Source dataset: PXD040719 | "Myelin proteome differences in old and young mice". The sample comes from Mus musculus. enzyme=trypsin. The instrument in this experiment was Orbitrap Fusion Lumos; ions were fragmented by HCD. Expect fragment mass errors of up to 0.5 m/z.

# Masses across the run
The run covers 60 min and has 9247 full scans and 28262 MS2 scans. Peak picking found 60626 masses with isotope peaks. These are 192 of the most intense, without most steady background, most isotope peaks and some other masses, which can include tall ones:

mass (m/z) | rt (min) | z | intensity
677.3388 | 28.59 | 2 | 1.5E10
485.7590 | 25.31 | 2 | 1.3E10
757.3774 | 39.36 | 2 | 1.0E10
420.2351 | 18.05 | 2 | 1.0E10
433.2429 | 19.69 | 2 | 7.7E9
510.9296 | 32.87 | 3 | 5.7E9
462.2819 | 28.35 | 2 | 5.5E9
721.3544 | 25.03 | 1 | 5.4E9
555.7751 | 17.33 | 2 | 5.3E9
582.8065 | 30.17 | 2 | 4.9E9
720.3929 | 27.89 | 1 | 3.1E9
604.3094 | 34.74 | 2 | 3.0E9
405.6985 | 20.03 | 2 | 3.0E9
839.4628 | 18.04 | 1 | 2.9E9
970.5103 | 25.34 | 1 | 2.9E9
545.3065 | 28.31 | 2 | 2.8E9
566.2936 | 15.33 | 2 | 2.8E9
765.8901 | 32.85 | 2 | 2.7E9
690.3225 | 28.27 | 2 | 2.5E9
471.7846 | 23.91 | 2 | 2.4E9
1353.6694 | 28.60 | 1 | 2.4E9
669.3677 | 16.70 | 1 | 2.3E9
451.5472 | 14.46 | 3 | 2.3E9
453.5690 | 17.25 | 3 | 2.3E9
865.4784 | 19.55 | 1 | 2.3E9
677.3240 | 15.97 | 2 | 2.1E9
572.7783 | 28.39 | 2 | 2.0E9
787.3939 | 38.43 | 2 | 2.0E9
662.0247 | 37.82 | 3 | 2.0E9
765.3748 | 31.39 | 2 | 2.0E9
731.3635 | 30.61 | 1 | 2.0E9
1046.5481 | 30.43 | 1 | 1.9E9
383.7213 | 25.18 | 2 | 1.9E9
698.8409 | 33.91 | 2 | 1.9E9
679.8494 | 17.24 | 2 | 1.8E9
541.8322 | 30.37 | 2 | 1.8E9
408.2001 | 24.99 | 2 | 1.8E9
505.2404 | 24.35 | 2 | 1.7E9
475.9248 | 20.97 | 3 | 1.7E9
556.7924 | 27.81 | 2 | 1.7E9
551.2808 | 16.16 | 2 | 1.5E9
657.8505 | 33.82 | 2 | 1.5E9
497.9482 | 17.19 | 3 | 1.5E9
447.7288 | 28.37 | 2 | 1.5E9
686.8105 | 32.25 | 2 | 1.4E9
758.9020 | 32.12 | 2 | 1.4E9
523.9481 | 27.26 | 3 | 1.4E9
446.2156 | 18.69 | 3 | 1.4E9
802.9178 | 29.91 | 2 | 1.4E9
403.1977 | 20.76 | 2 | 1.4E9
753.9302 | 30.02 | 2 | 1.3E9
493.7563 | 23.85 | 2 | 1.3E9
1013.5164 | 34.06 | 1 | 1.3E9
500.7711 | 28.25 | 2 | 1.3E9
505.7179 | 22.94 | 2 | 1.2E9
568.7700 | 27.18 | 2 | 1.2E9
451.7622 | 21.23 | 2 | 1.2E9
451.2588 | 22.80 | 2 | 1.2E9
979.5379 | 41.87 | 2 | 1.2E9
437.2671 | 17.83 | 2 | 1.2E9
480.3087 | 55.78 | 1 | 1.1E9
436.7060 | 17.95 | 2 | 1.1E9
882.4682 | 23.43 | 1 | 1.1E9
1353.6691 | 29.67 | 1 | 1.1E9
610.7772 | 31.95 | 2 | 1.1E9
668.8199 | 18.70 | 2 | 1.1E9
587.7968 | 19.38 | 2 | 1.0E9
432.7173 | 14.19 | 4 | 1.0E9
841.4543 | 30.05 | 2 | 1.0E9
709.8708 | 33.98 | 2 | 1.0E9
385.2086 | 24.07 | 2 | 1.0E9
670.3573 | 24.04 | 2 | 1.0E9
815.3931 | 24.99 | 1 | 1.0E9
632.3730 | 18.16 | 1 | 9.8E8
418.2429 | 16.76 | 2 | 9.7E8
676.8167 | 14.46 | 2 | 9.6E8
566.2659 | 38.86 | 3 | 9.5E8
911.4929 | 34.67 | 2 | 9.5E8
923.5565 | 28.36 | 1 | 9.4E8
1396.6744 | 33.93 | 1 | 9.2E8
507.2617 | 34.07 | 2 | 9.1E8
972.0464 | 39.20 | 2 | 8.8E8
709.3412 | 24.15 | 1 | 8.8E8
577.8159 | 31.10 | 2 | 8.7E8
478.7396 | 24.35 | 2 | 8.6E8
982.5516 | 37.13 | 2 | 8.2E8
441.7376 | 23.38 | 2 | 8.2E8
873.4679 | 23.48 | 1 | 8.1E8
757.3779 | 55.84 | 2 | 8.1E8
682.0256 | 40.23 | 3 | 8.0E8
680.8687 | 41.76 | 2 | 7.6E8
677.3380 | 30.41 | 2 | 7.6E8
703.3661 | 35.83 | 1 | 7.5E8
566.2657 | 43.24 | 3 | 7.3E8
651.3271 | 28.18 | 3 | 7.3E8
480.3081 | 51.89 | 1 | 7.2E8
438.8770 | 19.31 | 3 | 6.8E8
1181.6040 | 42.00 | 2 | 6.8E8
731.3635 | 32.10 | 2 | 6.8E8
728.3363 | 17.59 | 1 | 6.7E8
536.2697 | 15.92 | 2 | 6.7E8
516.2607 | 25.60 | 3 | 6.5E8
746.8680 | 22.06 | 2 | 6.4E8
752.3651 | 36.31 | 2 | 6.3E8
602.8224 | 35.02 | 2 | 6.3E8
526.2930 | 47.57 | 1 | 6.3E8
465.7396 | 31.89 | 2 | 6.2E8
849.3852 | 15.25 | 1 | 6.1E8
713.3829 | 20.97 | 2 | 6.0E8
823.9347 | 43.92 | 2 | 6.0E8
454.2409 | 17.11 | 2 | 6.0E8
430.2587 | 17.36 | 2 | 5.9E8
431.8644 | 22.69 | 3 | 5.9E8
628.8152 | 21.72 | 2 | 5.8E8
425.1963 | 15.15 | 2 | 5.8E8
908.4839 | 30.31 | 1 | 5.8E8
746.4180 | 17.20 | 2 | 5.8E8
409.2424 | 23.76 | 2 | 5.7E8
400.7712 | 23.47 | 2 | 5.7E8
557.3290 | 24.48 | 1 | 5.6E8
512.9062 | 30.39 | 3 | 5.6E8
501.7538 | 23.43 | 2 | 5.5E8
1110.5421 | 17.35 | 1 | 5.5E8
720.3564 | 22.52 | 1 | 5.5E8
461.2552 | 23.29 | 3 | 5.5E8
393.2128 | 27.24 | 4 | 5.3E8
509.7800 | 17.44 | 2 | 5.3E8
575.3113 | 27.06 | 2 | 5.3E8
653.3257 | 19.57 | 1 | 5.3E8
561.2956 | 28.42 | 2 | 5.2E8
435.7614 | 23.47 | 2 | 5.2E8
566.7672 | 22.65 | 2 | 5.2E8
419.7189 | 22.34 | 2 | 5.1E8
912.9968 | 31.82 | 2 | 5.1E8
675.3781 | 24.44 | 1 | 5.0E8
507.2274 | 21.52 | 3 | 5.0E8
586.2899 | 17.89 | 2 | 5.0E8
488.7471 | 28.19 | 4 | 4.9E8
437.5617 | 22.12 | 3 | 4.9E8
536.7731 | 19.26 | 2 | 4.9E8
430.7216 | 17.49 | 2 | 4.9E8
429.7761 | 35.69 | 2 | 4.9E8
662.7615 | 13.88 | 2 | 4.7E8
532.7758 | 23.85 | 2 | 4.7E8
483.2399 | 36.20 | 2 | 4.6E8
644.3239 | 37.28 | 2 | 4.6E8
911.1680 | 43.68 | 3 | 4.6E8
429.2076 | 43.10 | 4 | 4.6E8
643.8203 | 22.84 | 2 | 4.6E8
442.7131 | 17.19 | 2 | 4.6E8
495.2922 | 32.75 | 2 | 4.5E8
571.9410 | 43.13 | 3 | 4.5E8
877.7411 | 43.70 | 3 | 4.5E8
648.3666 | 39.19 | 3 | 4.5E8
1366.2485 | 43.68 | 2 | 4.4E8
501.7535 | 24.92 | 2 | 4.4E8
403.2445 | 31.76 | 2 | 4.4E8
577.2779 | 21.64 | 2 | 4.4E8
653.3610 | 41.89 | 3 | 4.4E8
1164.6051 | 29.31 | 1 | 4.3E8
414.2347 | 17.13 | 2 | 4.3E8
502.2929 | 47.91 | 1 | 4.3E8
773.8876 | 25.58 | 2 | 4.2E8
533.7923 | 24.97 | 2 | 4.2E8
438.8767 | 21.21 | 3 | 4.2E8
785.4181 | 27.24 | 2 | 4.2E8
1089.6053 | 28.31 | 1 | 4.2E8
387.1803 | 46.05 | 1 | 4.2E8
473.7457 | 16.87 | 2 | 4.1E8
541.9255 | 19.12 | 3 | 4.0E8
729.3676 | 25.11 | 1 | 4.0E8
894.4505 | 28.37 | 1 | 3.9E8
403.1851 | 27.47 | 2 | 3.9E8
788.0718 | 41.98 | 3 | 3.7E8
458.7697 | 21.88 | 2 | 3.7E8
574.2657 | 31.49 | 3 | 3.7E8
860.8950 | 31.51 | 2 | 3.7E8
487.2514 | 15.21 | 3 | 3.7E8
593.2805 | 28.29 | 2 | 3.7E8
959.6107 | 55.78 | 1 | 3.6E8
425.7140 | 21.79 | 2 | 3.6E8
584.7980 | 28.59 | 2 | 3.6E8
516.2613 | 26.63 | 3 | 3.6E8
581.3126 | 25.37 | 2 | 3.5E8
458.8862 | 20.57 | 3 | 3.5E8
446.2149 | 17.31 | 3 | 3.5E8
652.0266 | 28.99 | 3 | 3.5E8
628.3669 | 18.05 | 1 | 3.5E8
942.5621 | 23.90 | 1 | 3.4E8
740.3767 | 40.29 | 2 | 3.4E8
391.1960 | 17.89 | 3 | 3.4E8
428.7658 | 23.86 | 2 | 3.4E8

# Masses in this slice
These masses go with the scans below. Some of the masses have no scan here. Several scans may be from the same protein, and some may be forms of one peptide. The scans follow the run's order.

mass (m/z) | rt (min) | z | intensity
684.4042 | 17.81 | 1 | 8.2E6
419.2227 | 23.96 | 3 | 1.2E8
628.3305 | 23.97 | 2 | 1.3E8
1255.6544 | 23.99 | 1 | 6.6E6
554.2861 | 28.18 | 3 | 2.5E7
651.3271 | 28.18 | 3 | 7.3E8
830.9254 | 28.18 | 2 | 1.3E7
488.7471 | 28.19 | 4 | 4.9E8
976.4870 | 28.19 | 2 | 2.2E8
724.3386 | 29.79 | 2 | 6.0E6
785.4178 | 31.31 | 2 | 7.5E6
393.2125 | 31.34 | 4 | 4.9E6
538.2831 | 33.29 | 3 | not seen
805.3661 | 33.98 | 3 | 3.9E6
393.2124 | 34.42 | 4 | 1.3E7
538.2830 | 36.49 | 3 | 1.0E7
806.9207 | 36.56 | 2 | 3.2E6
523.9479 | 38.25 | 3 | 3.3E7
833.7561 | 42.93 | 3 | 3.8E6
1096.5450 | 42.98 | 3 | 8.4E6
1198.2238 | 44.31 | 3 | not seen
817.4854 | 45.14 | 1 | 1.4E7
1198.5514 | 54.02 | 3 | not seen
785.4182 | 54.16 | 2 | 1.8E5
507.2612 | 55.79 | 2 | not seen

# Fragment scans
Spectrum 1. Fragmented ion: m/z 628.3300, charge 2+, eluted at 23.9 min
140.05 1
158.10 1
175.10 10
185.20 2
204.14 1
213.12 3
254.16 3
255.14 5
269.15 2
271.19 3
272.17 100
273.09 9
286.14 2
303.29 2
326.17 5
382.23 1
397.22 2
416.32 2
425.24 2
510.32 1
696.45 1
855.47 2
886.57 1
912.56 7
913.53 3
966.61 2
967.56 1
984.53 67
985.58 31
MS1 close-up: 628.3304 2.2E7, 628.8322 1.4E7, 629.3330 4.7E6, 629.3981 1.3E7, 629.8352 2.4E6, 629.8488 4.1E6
Interpreted peaks: 175.10: y1; 272.17: y2; 286.14: b2; 984.53: b8; 254.16: y2-H2O; 255.14: y2-NH3; 269.15: b2-NH3; 985.58: b8 iso1
Rank 1: ERIQWVGDPR, strong

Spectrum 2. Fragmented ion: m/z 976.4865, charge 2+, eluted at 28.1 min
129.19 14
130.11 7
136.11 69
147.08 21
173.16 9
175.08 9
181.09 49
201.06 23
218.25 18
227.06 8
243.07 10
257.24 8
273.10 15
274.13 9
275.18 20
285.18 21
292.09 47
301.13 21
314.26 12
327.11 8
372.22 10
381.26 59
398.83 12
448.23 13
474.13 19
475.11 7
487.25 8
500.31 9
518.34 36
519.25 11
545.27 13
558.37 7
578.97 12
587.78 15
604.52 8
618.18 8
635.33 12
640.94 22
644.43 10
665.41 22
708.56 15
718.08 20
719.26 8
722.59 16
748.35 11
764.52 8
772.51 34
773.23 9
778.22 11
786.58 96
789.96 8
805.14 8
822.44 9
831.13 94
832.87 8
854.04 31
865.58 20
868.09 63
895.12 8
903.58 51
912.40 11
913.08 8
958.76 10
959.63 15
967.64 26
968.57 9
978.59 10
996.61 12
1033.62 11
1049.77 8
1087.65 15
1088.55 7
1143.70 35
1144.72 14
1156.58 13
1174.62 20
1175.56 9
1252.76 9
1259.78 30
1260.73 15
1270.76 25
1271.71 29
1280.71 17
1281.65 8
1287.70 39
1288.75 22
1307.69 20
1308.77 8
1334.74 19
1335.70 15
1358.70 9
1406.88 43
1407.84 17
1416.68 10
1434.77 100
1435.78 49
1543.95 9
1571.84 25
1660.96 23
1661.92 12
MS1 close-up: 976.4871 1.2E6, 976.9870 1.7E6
Interpreted peaks: 147.08: y1; 218.25: y2; 381.26: y3; 518.34: y4; 665.41: y5; 865.58: y7; 978.59: y8; 1049.77: y9; 1434.77: y13; 1660.96: y15; 831.13: y15^2; 895.12: y16^2; 292.09: b2; 1087.65: b10; 1174.62: b11; 1287.70: b12; 644.43: b12^2; 1571.84: b14; 786.58: b14^2; 868.09: b15^2; 129.19: y1-H2O; 275.18: b2-NH3; 372.22: b3-NH3; 558.37: b5-NH3; 1156.58: b11-H2O; 1270.76: b12-NH3; 500.31: b4-H2O or y4-H2O; 718.08: y13^2 or b13^2; 903.58: b8 or b16^2; 967.64: prec-H2O^2; 519.25: y4 iso1; 1088.55: b10 iso1; 1175.56: b11 iso1; 1288.75: b12 iso1; 1435.78: y13 iso1; 1661.92: y15 iso1
Rank 1: YQPEGGRDAISIFHYAK, very strong

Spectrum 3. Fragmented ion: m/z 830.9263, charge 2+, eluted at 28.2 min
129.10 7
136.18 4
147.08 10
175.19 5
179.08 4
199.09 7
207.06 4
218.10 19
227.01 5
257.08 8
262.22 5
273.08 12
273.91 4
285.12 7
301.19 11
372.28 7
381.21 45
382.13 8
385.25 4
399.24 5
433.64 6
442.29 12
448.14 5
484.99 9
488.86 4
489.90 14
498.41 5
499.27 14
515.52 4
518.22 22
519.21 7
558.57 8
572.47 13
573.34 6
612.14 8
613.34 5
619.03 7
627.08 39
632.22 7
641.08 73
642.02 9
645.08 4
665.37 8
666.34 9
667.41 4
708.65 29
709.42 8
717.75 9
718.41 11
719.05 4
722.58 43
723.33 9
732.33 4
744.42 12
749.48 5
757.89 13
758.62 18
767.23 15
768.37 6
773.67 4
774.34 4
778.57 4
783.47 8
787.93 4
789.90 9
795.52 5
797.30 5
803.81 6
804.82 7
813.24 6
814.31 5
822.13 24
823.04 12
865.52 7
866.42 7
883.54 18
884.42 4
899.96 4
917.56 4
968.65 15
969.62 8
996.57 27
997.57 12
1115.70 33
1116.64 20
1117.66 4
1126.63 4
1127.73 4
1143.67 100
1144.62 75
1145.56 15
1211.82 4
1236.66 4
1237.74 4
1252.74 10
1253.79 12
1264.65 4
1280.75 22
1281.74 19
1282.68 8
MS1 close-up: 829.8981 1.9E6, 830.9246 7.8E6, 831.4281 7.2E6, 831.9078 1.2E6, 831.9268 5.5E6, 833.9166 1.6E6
Against scan 2, this peptide measures about 291.12 Da lighter. The two peak together, so the shorter may have broken off the longer in the ion source. The peaks in common include scan 2's y1, y2, y3 and y4. Shifted by that mass, divided by the ion's charge: that scan's b11 to 883.54 (b9 here), b12 to 996.57 (b10 here), b14 to 1280.75 (b12 here), b14^2 to 641.08 (b12^2 here), b15^2 to 722.58 (b13^2 here).
Interpreted peaks: 147.08: y1; 218.10: y2; 381.21: y3; 518.22: y4; 227.01: b2; 612.14: b6; 883.54: b9; 442.29: b9^2; 996.57: b10; 1143.67: b11; 572.47: b11^2; 1280.75: b12; 641.08: b12^2; 722.58: b13^2; 757.89: b14^2; 129.10: y1-H2O; 666.34: b7-NH3; 1126.63: b11-NH3; 199.09: a2; 1252.74: a12; 489.90: y8^2 or b10-H2O^2; 822.13: prec-H2O^2; 136.18: imm Y; 382.13: y3 iso1; 519.21: y4 iso1; 667.41: b7-NH3 iso1; 884.42: b9 iso1; 997.57: b10 iso1; 1144.62: b11 iso1; 1281.74: b12 iso1
Rank 1: PEGGRDAISIFHYAK, very strong

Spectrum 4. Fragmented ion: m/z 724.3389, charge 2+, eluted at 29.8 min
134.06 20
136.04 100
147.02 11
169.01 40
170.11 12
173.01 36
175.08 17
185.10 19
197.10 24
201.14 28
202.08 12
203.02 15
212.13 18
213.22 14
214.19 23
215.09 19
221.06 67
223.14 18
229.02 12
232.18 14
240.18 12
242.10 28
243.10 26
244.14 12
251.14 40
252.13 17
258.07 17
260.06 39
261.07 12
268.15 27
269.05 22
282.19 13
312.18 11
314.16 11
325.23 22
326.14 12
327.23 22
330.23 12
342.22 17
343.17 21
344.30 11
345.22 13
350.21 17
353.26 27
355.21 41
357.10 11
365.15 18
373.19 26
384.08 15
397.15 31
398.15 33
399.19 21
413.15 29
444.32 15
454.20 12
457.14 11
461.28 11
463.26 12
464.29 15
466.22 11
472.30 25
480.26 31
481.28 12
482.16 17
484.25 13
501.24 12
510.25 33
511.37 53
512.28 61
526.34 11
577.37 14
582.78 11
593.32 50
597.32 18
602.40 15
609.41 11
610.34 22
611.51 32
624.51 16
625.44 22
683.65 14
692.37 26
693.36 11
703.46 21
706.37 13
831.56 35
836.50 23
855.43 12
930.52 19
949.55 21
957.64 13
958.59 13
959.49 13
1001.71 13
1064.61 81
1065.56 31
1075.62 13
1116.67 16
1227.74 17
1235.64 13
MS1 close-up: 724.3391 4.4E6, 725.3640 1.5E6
Interpreted peaks: 134.06: y1; 221.06: y2; 384.08: y3; 1075.62: y9; 173.01: b2; 260.06: b3; 373.19: b4; 472.30: b5; 836.50: b8; 949.55: b9; 1064.61: b10; 1227.74: b11; 203.02: y2-H2O; 242.10: b3-H2O; 355.21: b4-H2O; 454.20: b5-H2O; 232.18: a3; 345.22: a4; 444.32: a5; 136.04: imm Y; 1065.56: b10 iso1
Rank 1: DGSIVIHNLDYSD, very strong

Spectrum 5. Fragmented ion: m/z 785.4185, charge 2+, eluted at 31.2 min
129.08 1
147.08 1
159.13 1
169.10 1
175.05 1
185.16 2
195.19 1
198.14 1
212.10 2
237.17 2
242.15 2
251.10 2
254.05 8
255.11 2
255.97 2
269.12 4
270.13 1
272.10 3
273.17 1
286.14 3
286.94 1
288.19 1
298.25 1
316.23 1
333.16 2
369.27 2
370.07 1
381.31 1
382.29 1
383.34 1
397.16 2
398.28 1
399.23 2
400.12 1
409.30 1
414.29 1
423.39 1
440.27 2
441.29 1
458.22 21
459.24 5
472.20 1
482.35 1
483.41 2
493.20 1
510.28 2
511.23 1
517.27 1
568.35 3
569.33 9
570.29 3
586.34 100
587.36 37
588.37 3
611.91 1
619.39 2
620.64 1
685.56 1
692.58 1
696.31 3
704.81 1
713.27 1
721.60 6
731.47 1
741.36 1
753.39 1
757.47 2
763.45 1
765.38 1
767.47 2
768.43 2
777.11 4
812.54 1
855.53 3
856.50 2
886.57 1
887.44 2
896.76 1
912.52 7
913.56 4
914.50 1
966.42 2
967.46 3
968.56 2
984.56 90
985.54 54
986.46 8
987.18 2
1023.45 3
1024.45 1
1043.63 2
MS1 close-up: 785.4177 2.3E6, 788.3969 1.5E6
Compared with scan 1, this peptide measures about 314.18 Da heavier. The peaks in common include scan 1's b2 and b8. Shifted by that mass: that scan's y2 to 586.34 (y4 here).
Interpreted peaks: 586.34: y4; 286.14: b2; 984.56: b8; 619.39: b10^2; 568.35: y4-H2O; 569.33: y4-NH3; 269.12: b2-NH3; 510.28: b4-NH3; 696.31: b5-NH3; 967.46: b8-NH3; 570.29: y4-NH3 iso1; 587.36: y4 iso1; 968.56: b8-NH3 iso1; 985.54: b8 iso1
Rank 1: ERIQWVGDPRWK, very strong

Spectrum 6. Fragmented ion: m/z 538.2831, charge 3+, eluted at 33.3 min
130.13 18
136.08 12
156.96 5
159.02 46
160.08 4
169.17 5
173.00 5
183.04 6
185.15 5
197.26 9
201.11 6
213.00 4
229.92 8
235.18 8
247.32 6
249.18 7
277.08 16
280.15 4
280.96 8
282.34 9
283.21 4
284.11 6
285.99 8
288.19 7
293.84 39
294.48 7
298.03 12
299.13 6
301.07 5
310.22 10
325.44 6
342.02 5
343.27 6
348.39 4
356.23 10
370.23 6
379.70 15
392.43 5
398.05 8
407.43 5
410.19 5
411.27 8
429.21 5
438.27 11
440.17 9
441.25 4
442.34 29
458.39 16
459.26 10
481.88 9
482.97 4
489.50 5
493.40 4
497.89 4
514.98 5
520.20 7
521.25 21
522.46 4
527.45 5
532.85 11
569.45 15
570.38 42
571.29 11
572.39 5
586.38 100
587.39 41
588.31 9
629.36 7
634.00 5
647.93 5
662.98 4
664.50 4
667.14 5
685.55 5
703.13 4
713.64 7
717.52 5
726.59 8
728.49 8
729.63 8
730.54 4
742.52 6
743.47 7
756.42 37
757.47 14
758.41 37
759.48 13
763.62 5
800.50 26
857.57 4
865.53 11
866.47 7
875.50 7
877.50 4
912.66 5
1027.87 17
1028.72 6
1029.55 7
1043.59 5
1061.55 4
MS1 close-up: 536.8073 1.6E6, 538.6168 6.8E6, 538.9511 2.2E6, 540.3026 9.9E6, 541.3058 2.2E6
Interpreted peaks: 586.38: y4; 293.84: y4^2; 758.41: y6; 379.70: y6^2; 857.57: y7; 1043.59: y8; 442.34: b3; 570.38: b4; 285.99: b4^2; 756.42: b5; 912.66: b7; 130.13: y1-NH3; 569.45: y4-NH3; 159.02: imm W; 571.29: b4 iso1; 587.39: y4 iso1; 757.47: b5 iso1; 759.48: y6 iso1
Rank 1: (carb)-ERIQWVGDPRWK, weak

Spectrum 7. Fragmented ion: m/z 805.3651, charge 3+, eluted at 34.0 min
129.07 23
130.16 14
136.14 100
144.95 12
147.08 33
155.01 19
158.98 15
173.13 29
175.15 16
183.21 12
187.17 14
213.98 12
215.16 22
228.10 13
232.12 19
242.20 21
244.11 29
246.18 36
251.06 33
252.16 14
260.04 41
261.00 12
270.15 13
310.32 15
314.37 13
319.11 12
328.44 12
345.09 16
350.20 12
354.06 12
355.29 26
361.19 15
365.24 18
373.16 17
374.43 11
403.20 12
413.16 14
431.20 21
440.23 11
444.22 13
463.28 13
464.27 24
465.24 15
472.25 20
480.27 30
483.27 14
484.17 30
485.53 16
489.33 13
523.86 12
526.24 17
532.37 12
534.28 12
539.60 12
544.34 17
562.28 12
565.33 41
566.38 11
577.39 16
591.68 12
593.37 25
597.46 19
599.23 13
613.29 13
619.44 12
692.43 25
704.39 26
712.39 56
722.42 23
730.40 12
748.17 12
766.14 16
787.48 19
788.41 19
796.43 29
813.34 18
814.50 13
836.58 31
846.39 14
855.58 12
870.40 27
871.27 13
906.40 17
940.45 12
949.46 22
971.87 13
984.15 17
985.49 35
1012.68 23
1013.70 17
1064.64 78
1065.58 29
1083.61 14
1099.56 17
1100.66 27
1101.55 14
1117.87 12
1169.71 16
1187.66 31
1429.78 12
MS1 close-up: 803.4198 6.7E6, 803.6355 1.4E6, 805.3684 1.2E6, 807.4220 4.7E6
Compared with scan 4, this peptide measures about 966.41 Da heavier. Shared peaks include that scan's b2, b3, b4, b5, b8, b9 and b10. Moved by the same mass: scan 4's y1 to 1100.66 (y10 here), y2 to 1187.66 (y11 here).
Interpreted peaks: 147.08: y1; 246.18: y2; 361.19: y3; 464.27: y4; 565.33: y5; 712.39: y6; 813.34: y7; 870.40: y8; 985.49: y9; 1100.66: y10; 1187.66: y11; 173.13: b2; 260.04: b3; 373.16: b4; 472.25: b5; 722.42: b7; 836.58: b8; 949.46: b9; 1064.64: b10; 1429.78: b13; 796.43: y7-NH3; 155.01: b2-H2O; 242.20: b3-H2O; 355.29: b4-H2O; 704.39: b7-H2O; 232.12: a3; 136.14: imm Y; 566.38: y5 iso1; 871.27: y8 iso1; 1065.58: b10 iso1; 1101.55: y10 iso1
Rank 1: DGSIVIHNLDYSDN(deam)GTFTCDVK, strong

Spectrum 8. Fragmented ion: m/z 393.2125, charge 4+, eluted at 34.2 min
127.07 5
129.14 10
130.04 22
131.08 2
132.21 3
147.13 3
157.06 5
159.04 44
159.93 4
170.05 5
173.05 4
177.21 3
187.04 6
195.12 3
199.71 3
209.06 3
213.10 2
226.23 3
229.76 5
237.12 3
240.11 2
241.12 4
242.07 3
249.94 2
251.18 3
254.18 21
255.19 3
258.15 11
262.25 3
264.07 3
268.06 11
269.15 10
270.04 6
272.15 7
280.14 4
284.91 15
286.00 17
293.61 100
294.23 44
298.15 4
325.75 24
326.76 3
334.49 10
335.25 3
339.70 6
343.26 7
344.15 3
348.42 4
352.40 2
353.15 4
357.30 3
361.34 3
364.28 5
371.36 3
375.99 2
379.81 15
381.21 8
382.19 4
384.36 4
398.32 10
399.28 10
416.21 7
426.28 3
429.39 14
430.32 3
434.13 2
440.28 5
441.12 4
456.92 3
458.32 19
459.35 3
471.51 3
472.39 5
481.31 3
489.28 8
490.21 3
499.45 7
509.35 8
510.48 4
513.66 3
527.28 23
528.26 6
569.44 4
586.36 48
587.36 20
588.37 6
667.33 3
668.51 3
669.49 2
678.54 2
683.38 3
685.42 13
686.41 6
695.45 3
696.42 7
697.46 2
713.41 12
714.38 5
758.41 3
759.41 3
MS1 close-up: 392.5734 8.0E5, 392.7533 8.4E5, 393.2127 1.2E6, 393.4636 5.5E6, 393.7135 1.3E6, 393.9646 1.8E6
Interpreted peaks: 147.13: y1; 489.28: y3; 586.36: y4; 293.61: y4^2; 758.41: y6; 379.81: y6^2; 429.39: y7^2; 399.28: b3; 527.28: b4; 713.41: b5; 129.14: y1-H2O; 130.04: y1-NH3; 268.06: b2-H2O; 509.35: b4-H2O; 258.15: a2; 685.42: a5; 159.04: imm W; 490.21: y3 iso1; 510.48: b4-H2O iso1; 528.26: b4 iso1; 587.36: y4 iso1; 714.38: b5 iso1
Rank 1: ERIQWVGDPRWK, very strong

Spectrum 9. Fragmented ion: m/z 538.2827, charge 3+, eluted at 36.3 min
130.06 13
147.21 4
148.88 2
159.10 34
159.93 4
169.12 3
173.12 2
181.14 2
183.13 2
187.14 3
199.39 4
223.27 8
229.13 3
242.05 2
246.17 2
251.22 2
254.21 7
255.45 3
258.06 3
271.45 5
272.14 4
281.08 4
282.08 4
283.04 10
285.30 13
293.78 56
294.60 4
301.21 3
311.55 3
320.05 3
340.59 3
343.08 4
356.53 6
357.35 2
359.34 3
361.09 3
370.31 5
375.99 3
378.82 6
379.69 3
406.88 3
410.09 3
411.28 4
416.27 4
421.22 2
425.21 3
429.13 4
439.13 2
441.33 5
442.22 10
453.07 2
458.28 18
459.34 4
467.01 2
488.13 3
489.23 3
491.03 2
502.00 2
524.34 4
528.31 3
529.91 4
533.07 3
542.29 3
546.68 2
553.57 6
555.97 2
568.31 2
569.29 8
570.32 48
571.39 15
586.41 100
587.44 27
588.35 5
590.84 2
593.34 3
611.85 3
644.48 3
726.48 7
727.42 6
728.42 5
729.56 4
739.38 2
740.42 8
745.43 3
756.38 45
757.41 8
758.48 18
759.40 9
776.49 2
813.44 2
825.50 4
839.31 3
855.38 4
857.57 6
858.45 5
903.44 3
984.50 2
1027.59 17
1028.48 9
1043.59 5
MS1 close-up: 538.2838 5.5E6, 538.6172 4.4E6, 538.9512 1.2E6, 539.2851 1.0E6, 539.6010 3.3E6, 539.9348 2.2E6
Against scan 8, this peptide measures about 43.01 Da heavier. Recurring here: scan 8's y1, y3, y4, y4^2 and y6. Shifted by that mass: scan 8's b3 to 442.22, b4 to 570.32, b5 to 756.38.
Interpreted peaks: 147.21: y1; 489.23: y3; 586.41: y4; 293.78: y4^2; 758.48: y6; 857.57: y7; 1043.59: y8; 173.12: b1; 442.22: b3; 570.32: b4; 756.38: b5; 1027.59: b8; 130.06: y1-NH3; 740.42: y6-H2O; 425.21: b3-NH3; 739.38: b5-NH3; 301.21: a2; 159.10: imm W; 571.39: b4 iso1; 587.44: y4 iso1; 757.41: b5 iso1; 759.40: y6 iso1; 1028.48: b8 iso1
Rank 1: (carb)-ERIQWVGDPRWK, strong

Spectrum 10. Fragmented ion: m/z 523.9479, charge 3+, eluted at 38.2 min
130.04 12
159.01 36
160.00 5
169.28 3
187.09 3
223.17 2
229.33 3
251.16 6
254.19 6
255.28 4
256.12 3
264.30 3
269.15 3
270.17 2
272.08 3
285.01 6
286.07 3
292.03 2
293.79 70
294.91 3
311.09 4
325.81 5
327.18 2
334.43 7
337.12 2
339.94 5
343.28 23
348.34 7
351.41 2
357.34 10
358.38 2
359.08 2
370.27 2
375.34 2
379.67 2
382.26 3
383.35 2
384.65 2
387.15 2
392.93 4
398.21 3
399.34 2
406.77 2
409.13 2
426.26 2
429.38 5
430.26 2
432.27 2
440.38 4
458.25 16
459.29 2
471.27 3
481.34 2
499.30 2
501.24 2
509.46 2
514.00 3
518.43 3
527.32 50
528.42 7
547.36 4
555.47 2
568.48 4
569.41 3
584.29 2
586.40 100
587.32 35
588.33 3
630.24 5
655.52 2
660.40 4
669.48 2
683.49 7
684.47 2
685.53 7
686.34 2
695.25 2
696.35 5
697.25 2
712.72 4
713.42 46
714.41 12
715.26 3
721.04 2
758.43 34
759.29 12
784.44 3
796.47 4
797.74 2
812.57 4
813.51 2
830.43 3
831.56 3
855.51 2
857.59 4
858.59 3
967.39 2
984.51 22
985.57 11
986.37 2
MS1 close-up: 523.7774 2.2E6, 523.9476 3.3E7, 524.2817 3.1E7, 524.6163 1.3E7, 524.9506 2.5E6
Same neutral mass as scan 8, in a different charge state, but 4 min later. Recurring here: scan 8's b4, b5, y4, y4^2 and y6.
Interpreted peaks: 586.40: y4; 293.79: y4^2; 758.43: y6; 857.59: y7; 527.32: b4; 713.42: b5; 357.34: b5^2; 406.77: b6^2; 984.51: b8; 130.04: y1-NH3; 471.27: y3-H2O; 269.15: b2-NH3; 382.26: b3-NH3; 696.35: b5-NH3; 159.01: imm W; 528.42: b4 iso1; 587.32: y4 iso1; 697.25: b5-NH3 iso1; 714.41: b5 iso1; 759.29: y6 iso1; 858.59: y7 iso1; 985.57: b8 iso1
Rank 1: ERIQWVGDPRWK, very strong

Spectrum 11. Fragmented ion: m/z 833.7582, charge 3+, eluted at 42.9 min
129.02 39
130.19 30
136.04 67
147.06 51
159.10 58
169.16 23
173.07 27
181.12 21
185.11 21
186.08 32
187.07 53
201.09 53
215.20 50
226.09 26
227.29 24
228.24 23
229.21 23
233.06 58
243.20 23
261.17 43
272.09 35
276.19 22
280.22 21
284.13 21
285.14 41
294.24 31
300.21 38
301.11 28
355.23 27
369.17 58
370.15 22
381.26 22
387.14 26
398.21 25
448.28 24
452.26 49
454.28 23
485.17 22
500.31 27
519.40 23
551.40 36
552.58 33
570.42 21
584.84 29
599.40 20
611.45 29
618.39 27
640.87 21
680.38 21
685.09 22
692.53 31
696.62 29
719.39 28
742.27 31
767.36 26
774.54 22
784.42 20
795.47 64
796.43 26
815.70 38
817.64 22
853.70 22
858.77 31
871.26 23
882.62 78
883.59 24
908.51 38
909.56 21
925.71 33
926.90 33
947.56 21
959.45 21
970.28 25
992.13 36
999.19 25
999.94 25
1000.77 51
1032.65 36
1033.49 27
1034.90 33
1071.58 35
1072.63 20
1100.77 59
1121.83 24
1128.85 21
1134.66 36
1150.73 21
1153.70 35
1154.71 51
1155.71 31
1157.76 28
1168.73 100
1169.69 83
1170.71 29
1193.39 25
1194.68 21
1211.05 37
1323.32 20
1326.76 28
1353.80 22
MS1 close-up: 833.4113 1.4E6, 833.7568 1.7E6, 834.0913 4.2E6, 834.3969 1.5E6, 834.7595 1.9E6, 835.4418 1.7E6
Interpreted peaks: 147.06: y1; 294.24: y2; 452.26: y4; 551.40: y5; 680.38: y6; 795.47: y7; 398.21: y7^2; 908.51: y8; 1071.58: y9; 1168.73: y10; 584.84: y10^2; 1353.80: y12; 858.77: y15^2; 926.90: y16^2; 1000.77: y17^2; 1100.77: y19^2; 187.07: b2; 300.21: b3; 387.14: b4; 500.31: b5; 784.42: b7; 947.56: b8; 169.16: b2-H2O; 369.17: b4-H2O; 159.10: a2; 276.19: y2-H2O or y5^2; 136.04: imm Y; 909.56: y8 iso1; 1072.63: y9 iso1; 1169.69: y10 iso1
Rank 1: DAISIFHYAKGQPYIDEVGTFK, very strong

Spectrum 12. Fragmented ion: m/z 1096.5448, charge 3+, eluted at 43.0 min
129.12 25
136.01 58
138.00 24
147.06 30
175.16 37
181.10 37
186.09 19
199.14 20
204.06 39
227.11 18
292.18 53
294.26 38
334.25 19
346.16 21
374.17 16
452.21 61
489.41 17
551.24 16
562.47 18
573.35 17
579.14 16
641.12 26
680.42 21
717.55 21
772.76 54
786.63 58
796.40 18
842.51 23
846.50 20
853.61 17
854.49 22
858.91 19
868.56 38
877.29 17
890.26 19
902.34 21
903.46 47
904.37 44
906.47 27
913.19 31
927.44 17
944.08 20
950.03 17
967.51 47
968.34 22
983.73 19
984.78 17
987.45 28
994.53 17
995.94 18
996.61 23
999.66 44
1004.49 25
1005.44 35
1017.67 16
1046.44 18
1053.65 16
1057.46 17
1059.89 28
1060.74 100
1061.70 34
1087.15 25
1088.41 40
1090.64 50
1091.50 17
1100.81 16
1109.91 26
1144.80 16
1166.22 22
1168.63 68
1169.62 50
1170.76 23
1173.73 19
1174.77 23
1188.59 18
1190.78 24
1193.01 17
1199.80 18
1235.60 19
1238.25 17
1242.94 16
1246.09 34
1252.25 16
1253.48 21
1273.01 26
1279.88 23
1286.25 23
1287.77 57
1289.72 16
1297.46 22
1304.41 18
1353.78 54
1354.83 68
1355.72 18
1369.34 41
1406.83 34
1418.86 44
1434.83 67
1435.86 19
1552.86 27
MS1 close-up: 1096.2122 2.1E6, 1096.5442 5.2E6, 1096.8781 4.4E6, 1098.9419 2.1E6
Interpreted peaks: 294.26: y2; 551.24: y5; 680.42: y6; 1168.63: y10; 1353.78: y12; 1552.86: y14; 1057.46: y18^2; 1100.81: y19^2; 1193.01: y21^2; 292.18: b2; 1287.77: b12; 1434.83: b13; 786.63: b14^2; 967.51: b17^2; 995.94: b18^2; 1304.41: b23^2; 913.19: b24^3; 129.12: y1-H2O; 452.21: y4 or b8^2; 858.91: y15^2 or b15-H2O^2; 903.46: b8 or b16^2; 1090.64: prec-H2O^3; 136.01: imm Y; 1169.62: y10 iso1; 1435.86: b13 iso1
Rank 1: YQPEGGRDAISIFHYAKGQPYIDEVGTFK isolated at M+1, strong; YQPEGGRDAISIFHYAKGQ(deam)PYIDEVGTFK, very weak
Deamidation and a 13C precursor both add about 1 Da.

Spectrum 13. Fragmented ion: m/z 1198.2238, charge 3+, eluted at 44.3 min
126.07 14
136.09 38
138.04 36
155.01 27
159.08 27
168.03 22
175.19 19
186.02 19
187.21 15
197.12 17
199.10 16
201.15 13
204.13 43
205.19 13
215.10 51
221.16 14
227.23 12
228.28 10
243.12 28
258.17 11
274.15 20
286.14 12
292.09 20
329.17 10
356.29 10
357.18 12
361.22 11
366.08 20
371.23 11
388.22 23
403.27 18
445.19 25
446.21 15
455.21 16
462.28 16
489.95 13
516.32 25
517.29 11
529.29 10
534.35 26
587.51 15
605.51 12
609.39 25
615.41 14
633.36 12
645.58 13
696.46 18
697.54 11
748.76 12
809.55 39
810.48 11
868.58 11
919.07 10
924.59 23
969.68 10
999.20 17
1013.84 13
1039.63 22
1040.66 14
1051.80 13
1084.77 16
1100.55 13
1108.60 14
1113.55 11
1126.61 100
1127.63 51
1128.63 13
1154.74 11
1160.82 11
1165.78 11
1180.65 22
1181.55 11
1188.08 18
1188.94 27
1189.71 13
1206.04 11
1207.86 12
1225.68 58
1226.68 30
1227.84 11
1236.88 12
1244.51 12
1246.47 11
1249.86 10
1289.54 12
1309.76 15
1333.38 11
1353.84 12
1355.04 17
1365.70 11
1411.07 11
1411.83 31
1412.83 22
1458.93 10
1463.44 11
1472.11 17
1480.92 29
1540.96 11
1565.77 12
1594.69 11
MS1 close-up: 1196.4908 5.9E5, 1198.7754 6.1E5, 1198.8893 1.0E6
Interpreted peaks: 175.19: y1; 361.22: y2; 462.28: y3; 609.39: y4; 696.46: y5; 809.55: y6; 924.59: y7; 1039.63: y8; 1126.61: y9; 1225.68: y10; 1411.83: y11; 1188.08: y19^2; 1480.92: y25^2; 1565.77: y27^2; 534.35: b5; 633.36: b6; 1458.93: b14; 1108.60: y9-H2O; 516.32: b5-H2O; 615.41: b6-H2O; 215.10: a2; 136.09: imm Y; 159.08: imm W; 517.29: b5-H2O iso1; 810.48: y6 iso1; 1040.66: y8 iso1; 1127.63: y9 iso1; 1226.68: y10 iso1; 1412.83: y11 iso1
Rank 1: EIYGAVGSQVTLHCSFWSSEWVSDDISFTWR, very strong

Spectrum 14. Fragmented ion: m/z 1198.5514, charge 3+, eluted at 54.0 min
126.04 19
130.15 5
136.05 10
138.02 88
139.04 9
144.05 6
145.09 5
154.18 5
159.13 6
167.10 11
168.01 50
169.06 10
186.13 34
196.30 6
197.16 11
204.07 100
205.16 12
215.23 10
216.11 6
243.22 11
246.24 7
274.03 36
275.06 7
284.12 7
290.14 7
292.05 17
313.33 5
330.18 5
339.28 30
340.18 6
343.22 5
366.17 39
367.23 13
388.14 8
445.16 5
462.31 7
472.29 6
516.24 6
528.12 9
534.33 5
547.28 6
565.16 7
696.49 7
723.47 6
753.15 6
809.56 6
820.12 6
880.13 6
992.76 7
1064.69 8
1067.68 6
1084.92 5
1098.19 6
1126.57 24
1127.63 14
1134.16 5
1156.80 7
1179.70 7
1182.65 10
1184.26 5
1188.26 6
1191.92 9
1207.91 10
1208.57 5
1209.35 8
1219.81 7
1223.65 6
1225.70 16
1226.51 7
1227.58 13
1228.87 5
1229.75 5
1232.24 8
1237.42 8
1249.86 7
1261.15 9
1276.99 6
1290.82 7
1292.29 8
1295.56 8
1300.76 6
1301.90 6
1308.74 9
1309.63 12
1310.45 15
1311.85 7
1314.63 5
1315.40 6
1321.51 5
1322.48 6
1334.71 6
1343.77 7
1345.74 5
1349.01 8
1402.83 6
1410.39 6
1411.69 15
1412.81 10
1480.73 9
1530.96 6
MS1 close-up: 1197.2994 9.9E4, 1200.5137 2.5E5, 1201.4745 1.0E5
Interpreted peaks: 462.31: y3; 696.49: y5; 809.56: y6; 1126.57: y9; 1225.70: y10; 1411.69: y11; 1188.26: y19^2; 1295.56: y21^2; 1480.73: y25^2; 243.22: b2; 534.33: b5; 343.22: y2-H2O; 1208.57: y10-NH3; 388.14: b3-H2O; 215.23: a2; 136.05: imm Y; 159.13: imm W; 1127.63: y9 iso1; 1226.51: y10 iso1; 1412.81: y11 iso1
Rank 1: EIYGAVGSQVTLHCSFWSSEWVSDDISFTWR isolated at M+1, moderate; EIYGAVGSQ(deam)VTLHCSFWSSEWVSDDISFTWR, very weak
Deamidation and a 13C precursor both add about 1 Da.

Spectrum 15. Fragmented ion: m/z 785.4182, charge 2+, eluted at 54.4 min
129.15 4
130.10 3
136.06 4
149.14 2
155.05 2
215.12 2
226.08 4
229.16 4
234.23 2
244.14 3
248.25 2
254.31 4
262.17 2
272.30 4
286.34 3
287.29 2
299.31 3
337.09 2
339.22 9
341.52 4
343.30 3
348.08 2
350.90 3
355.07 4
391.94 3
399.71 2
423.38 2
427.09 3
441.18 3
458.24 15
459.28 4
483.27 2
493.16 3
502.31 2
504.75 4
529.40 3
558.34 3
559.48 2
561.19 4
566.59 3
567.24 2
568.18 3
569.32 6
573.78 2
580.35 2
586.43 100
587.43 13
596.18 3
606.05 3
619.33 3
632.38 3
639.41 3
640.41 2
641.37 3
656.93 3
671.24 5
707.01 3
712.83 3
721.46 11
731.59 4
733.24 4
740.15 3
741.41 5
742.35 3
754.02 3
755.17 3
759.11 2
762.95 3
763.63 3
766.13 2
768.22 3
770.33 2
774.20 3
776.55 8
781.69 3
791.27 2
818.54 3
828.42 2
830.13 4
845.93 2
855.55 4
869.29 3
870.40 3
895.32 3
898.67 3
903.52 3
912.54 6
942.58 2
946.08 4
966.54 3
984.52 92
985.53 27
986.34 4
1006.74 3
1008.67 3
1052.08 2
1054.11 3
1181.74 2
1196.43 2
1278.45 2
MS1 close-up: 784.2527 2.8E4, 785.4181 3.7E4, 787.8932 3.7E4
Interpreted peaks: 586.43: y4; 984.52: b8; 129.15: y1-H2O; 569.32: y4-NH3; 741.41: y6-NH3; 966.54: b8-H2O; 587.43: y4 iso1; 742.35: y6-NH3 iso1; 985.53: b8 iso1
Rank 1: ERIQWVGDPRWK, moderate

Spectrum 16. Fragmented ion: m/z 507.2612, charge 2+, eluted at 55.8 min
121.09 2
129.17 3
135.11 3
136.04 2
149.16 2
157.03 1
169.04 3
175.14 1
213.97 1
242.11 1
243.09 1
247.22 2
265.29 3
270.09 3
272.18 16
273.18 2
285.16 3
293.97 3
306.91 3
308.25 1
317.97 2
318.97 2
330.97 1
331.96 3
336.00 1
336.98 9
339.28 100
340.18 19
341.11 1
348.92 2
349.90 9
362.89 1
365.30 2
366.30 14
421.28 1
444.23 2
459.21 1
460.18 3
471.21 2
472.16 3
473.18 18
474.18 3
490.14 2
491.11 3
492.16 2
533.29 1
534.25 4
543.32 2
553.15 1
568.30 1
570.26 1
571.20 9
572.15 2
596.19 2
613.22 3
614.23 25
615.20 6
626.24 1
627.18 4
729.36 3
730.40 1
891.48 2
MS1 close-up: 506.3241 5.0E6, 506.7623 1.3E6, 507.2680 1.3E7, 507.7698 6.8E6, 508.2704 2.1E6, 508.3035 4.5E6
Interpreted peaks: 272.18: y2; 729.36: y6; 365.30: y6^2; 285.16: b2; 471.21: b3; 627.18: b5; 129.17: a1; 730.40: y6 iso1
Rank 1: (carb)-IQWVGDPR, weak

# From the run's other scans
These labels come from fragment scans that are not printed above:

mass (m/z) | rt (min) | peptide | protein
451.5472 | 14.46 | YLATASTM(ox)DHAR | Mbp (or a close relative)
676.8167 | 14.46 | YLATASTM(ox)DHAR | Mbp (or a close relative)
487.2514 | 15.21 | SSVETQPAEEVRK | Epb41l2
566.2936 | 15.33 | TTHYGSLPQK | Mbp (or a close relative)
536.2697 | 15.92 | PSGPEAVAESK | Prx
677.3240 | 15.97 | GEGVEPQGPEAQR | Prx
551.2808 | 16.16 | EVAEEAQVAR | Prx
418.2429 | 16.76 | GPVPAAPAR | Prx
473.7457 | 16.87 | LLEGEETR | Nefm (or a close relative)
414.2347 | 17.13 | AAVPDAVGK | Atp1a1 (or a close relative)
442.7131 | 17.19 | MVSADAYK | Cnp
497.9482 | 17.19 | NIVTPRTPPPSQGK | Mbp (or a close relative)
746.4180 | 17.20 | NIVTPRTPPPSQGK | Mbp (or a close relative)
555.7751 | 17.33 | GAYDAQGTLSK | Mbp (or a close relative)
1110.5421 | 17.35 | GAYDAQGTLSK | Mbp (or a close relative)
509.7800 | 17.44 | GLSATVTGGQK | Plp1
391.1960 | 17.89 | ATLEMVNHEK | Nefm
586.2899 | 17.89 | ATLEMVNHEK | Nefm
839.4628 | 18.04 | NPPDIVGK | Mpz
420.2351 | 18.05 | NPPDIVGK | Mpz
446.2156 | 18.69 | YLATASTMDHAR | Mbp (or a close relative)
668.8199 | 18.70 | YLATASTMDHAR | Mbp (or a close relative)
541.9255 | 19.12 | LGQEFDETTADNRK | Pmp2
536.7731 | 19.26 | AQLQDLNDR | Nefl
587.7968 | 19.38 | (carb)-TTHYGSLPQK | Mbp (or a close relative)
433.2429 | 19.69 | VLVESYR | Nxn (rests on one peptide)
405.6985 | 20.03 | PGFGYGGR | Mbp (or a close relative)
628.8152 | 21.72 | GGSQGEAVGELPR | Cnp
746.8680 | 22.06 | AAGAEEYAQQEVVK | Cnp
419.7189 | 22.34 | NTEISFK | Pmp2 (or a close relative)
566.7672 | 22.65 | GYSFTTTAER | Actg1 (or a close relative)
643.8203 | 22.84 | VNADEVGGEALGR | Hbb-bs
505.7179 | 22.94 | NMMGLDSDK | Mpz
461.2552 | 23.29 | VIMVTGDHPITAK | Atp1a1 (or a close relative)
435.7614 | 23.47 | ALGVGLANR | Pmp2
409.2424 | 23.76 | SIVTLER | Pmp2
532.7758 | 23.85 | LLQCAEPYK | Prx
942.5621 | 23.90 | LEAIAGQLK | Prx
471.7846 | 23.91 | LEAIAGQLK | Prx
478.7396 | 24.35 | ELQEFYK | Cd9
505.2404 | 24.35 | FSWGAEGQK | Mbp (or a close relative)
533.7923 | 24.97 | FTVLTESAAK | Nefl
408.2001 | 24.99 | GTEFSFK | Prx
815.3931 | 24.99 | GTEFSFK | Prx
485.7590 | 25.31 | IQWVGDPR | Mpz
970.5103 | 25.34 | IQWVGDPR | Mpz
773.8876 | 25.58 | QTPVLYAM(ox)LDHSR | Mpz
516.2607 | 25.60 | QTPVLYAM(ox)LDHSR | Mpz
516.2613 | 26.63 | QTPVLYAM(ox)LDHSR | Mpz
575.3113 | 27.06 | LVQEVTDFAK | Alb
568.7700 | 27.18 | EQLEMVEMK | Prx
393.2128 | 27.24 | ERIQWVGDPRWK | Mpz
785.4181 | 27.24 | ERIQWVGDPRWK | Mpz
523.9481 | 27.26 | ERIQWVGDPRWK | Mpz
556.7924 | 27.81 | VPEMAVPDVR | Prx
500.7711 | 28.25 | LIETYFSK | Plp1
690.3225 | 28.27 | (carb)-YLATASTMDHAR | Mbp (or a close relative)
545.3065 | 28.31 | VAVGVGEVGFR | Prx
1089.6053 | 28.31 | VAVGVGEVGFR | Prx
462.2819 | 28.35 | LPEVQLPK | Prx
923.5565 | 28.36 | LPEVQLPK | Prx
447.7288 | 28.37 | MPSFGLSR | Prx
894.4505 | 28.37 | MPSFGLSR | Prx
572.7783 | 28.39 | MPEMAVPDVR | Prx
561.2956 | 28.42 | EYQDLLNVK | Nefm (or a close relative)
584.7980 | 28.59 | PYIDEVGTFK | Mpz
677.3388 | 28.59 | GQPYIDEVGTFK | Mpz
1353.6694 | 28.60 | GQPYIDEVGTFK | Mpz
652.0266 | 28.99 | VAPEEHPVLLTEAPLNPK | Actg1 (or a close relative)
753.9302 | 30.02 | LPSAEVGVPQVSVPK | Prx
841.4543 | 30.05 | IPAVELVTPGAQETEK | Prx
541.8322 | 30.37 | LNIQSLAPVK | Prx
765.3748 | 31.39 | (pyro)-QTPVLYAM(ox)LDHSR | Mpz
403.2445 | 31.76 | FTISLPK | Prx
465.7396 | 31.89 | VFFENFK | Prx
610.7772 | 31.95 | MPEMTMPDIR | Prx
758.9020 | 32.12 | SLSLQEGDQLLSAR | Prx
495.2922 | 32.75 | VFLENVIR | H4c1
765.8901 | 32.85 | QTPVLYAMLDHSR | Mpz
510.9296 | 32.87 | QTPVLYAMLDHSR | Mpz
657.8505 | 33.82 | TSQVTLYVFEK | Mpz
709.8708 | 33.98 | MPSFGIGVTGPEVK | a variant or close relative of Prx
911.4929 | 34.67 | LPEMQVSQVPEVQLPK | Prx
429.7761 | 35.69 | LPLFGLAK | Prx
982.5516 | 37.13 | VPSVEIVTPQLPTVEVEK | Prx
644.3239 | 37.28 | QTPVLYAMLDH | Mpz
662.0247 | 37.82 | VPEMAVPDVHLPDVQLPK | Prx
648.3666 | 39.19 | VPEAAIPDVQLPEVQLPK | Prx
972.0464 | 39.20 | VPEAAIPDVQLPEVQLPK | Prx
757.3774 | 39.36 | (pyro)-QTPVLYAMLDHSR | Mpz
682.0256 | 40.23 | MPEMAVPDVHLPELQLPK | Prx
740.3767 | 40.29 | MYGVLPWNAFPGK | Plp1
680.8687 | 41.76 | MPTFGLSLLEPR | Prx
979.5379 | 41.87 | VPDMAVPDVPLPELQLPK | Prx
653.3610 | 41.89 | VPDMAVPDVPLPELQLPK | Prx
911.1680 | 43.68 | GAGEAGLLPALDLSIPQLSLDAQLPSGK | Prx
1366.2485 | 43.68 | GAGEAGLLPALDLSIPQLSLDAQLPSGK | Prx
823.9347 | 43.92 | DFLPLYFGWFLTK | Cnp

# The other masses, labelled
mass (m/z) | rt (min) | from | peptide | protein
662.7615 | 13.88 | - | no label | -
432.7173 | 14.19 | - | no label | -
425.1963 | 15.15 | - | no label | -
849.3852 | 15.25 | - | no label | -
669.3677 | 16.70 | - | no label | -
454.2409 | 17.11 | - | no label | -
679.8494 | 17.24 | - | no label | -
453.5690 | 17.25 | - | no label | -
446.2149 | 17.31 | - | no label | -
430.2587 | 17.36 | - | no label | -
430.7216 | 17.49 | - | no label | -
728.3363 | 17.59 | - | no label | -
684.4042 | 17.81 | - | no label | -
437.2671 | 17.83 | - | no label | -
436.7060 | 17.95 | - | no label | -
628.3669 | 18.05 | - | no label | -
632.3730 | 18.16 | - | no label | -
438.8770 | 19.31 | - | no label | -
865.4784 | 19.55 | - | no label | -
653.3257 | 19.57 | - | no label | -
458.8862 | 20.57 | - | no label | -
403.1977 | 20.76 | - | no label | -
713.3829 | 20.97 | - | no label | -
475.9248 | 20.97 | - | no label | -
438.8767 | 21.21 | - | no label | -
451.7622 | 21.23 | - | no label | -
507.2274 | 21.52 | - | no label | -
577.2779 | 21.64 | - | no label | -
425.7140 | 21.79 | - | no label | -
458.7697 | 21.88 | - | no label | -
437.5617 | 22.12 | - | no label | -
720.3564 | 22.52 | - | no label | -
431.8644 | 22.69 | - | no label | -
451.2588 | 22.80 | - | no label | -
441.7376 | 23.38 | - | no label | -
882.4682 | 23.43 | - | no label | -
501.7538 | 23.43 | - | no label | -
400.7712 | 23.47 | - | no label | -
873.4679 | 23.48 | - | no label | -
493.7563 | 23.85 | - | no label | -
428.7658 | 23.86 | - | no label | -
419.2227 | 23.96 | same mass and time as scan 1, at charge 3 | ERIQWVGDPR | Mpz
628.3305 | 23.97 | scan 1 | ERIQWVGDPR | Mpz
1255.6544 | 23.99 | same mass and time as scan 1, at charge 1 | ERIQWVGDPR | Mpz
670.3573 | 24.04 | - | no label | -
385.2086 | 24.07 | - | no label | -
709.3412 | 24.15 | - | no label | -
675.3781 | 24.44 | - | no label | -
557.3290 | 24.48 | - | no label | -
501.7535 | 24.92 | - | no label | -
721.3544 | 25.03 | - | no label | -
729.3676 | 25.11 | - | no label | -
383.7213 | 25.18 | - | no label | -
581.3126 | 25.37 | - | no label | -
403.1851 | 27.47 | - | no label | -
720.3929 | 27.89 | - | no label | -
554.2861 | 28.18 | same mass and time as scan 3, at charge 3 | PEGGRDAISIFHYAK | Mpz
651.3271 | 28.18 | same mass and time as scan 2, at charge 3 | YQPEGGRDAISIFHYAK | Mpz
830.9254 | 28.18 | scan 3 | PEGGRDAISIFHYAK | Mpz
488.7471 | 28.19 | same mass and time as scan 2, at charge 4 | YQPEGGRDAISIFHYAK | Mpz
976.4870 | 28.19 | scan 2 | YQPEGGRDAISIFHYAK | Mpz
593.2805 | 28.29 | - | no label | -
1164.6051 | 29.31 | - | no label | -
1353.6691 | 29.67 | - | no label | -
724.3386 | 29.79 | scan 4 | DGSIVIHNLDYSD | Mpz
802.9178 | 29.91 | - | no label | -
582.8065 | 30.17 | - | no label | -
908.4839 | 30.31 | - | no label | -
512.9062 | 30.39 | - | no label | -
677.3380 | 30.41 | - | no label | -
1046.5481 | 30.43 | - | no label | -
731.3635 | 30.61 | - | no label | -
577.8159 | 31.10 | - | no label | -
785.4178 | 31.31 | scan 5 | ERIQWVGDPRWK | Mpz
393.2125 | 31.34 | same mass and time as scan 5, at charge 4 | ERIQWVGDPRWK | Mpz
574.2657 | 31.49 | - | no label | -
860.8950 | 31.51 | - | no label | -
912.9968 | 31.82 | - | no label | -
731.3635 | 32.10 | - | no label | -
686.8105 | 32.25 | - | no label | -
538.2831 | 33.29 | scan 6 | (carb)-ERIQWVGDPRWK (only a guess) | Mpz, if the peptide is right
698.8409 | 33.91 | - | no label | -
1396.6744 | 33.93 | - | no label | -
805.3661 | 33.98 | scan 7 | DGSIVIHNLDYSDN(deam)GTFTCDVK | Mpz
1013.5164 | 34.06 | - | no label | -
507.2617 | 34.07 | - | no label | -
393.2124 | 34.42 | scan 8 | ERIQWVGDPRWK | Mpz
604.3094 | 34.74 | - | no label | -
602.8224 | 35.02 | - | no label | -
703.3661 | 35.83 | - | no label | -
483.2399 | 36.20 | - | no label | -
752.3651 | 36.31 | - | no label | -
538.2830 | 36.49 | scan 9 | (carb)-ERIQWVGDPRWK | Mpz
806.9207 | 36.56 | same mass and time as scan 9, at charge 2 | (carb)-ERIQWVGDPRWK | Mpz
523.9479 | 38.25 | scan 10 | ERIQWVGDPRWK | Mpz
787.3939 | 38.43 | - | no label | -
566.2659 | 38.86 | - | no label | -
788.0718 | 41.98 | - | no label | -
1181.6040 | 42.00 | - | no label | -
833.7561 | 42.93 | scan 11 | DAISIFHYAKGQPYIDEVGTFK | Mpz
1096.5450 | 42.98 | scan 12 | YQPEGGRDAISIFHYAKGQPYIDEVGTFK isolated at M+1 | Mpz
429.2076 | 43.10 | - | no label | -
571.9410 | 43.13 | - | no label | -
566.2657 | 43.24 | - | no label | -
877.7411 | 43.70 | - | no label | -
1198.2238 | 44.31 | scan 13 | EIYGAVGSQVTLHCSFWSSEWVSDDISFTWR | Mpz
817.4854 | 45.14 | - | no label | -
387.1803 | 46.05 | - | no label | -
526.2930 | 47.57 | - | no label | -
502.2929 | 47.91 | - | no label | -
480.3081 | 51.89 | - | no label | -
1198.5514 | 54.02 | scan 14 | EIYGAVGSQVTLHCSFWSSEWVSDDISFTWR isolated at M+1 (uncertain) | Mpz, if the peptide is right
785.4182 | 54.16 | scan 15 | ERIQWVGDPRWK (uncertain) | Mpz, if the peptide is right
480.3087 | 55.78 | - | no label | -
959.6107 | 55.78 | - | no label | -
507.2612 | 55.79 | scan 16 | (carb)-IQWVGDPR (only a guess) | Mpz, if the peptide is right
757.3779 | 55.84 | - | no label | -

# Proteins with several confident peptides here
- Scans 1, 2, 3, 4, 5, 7, 8, 9, 10, 11, 12 and 13: 9 peptides of Myelin protein P0 (Mpz, A0A5F8MPM4). These scans cover residues 37-130 of its 312 residues. Scans 6, 14, 15 and 16 may belong here too.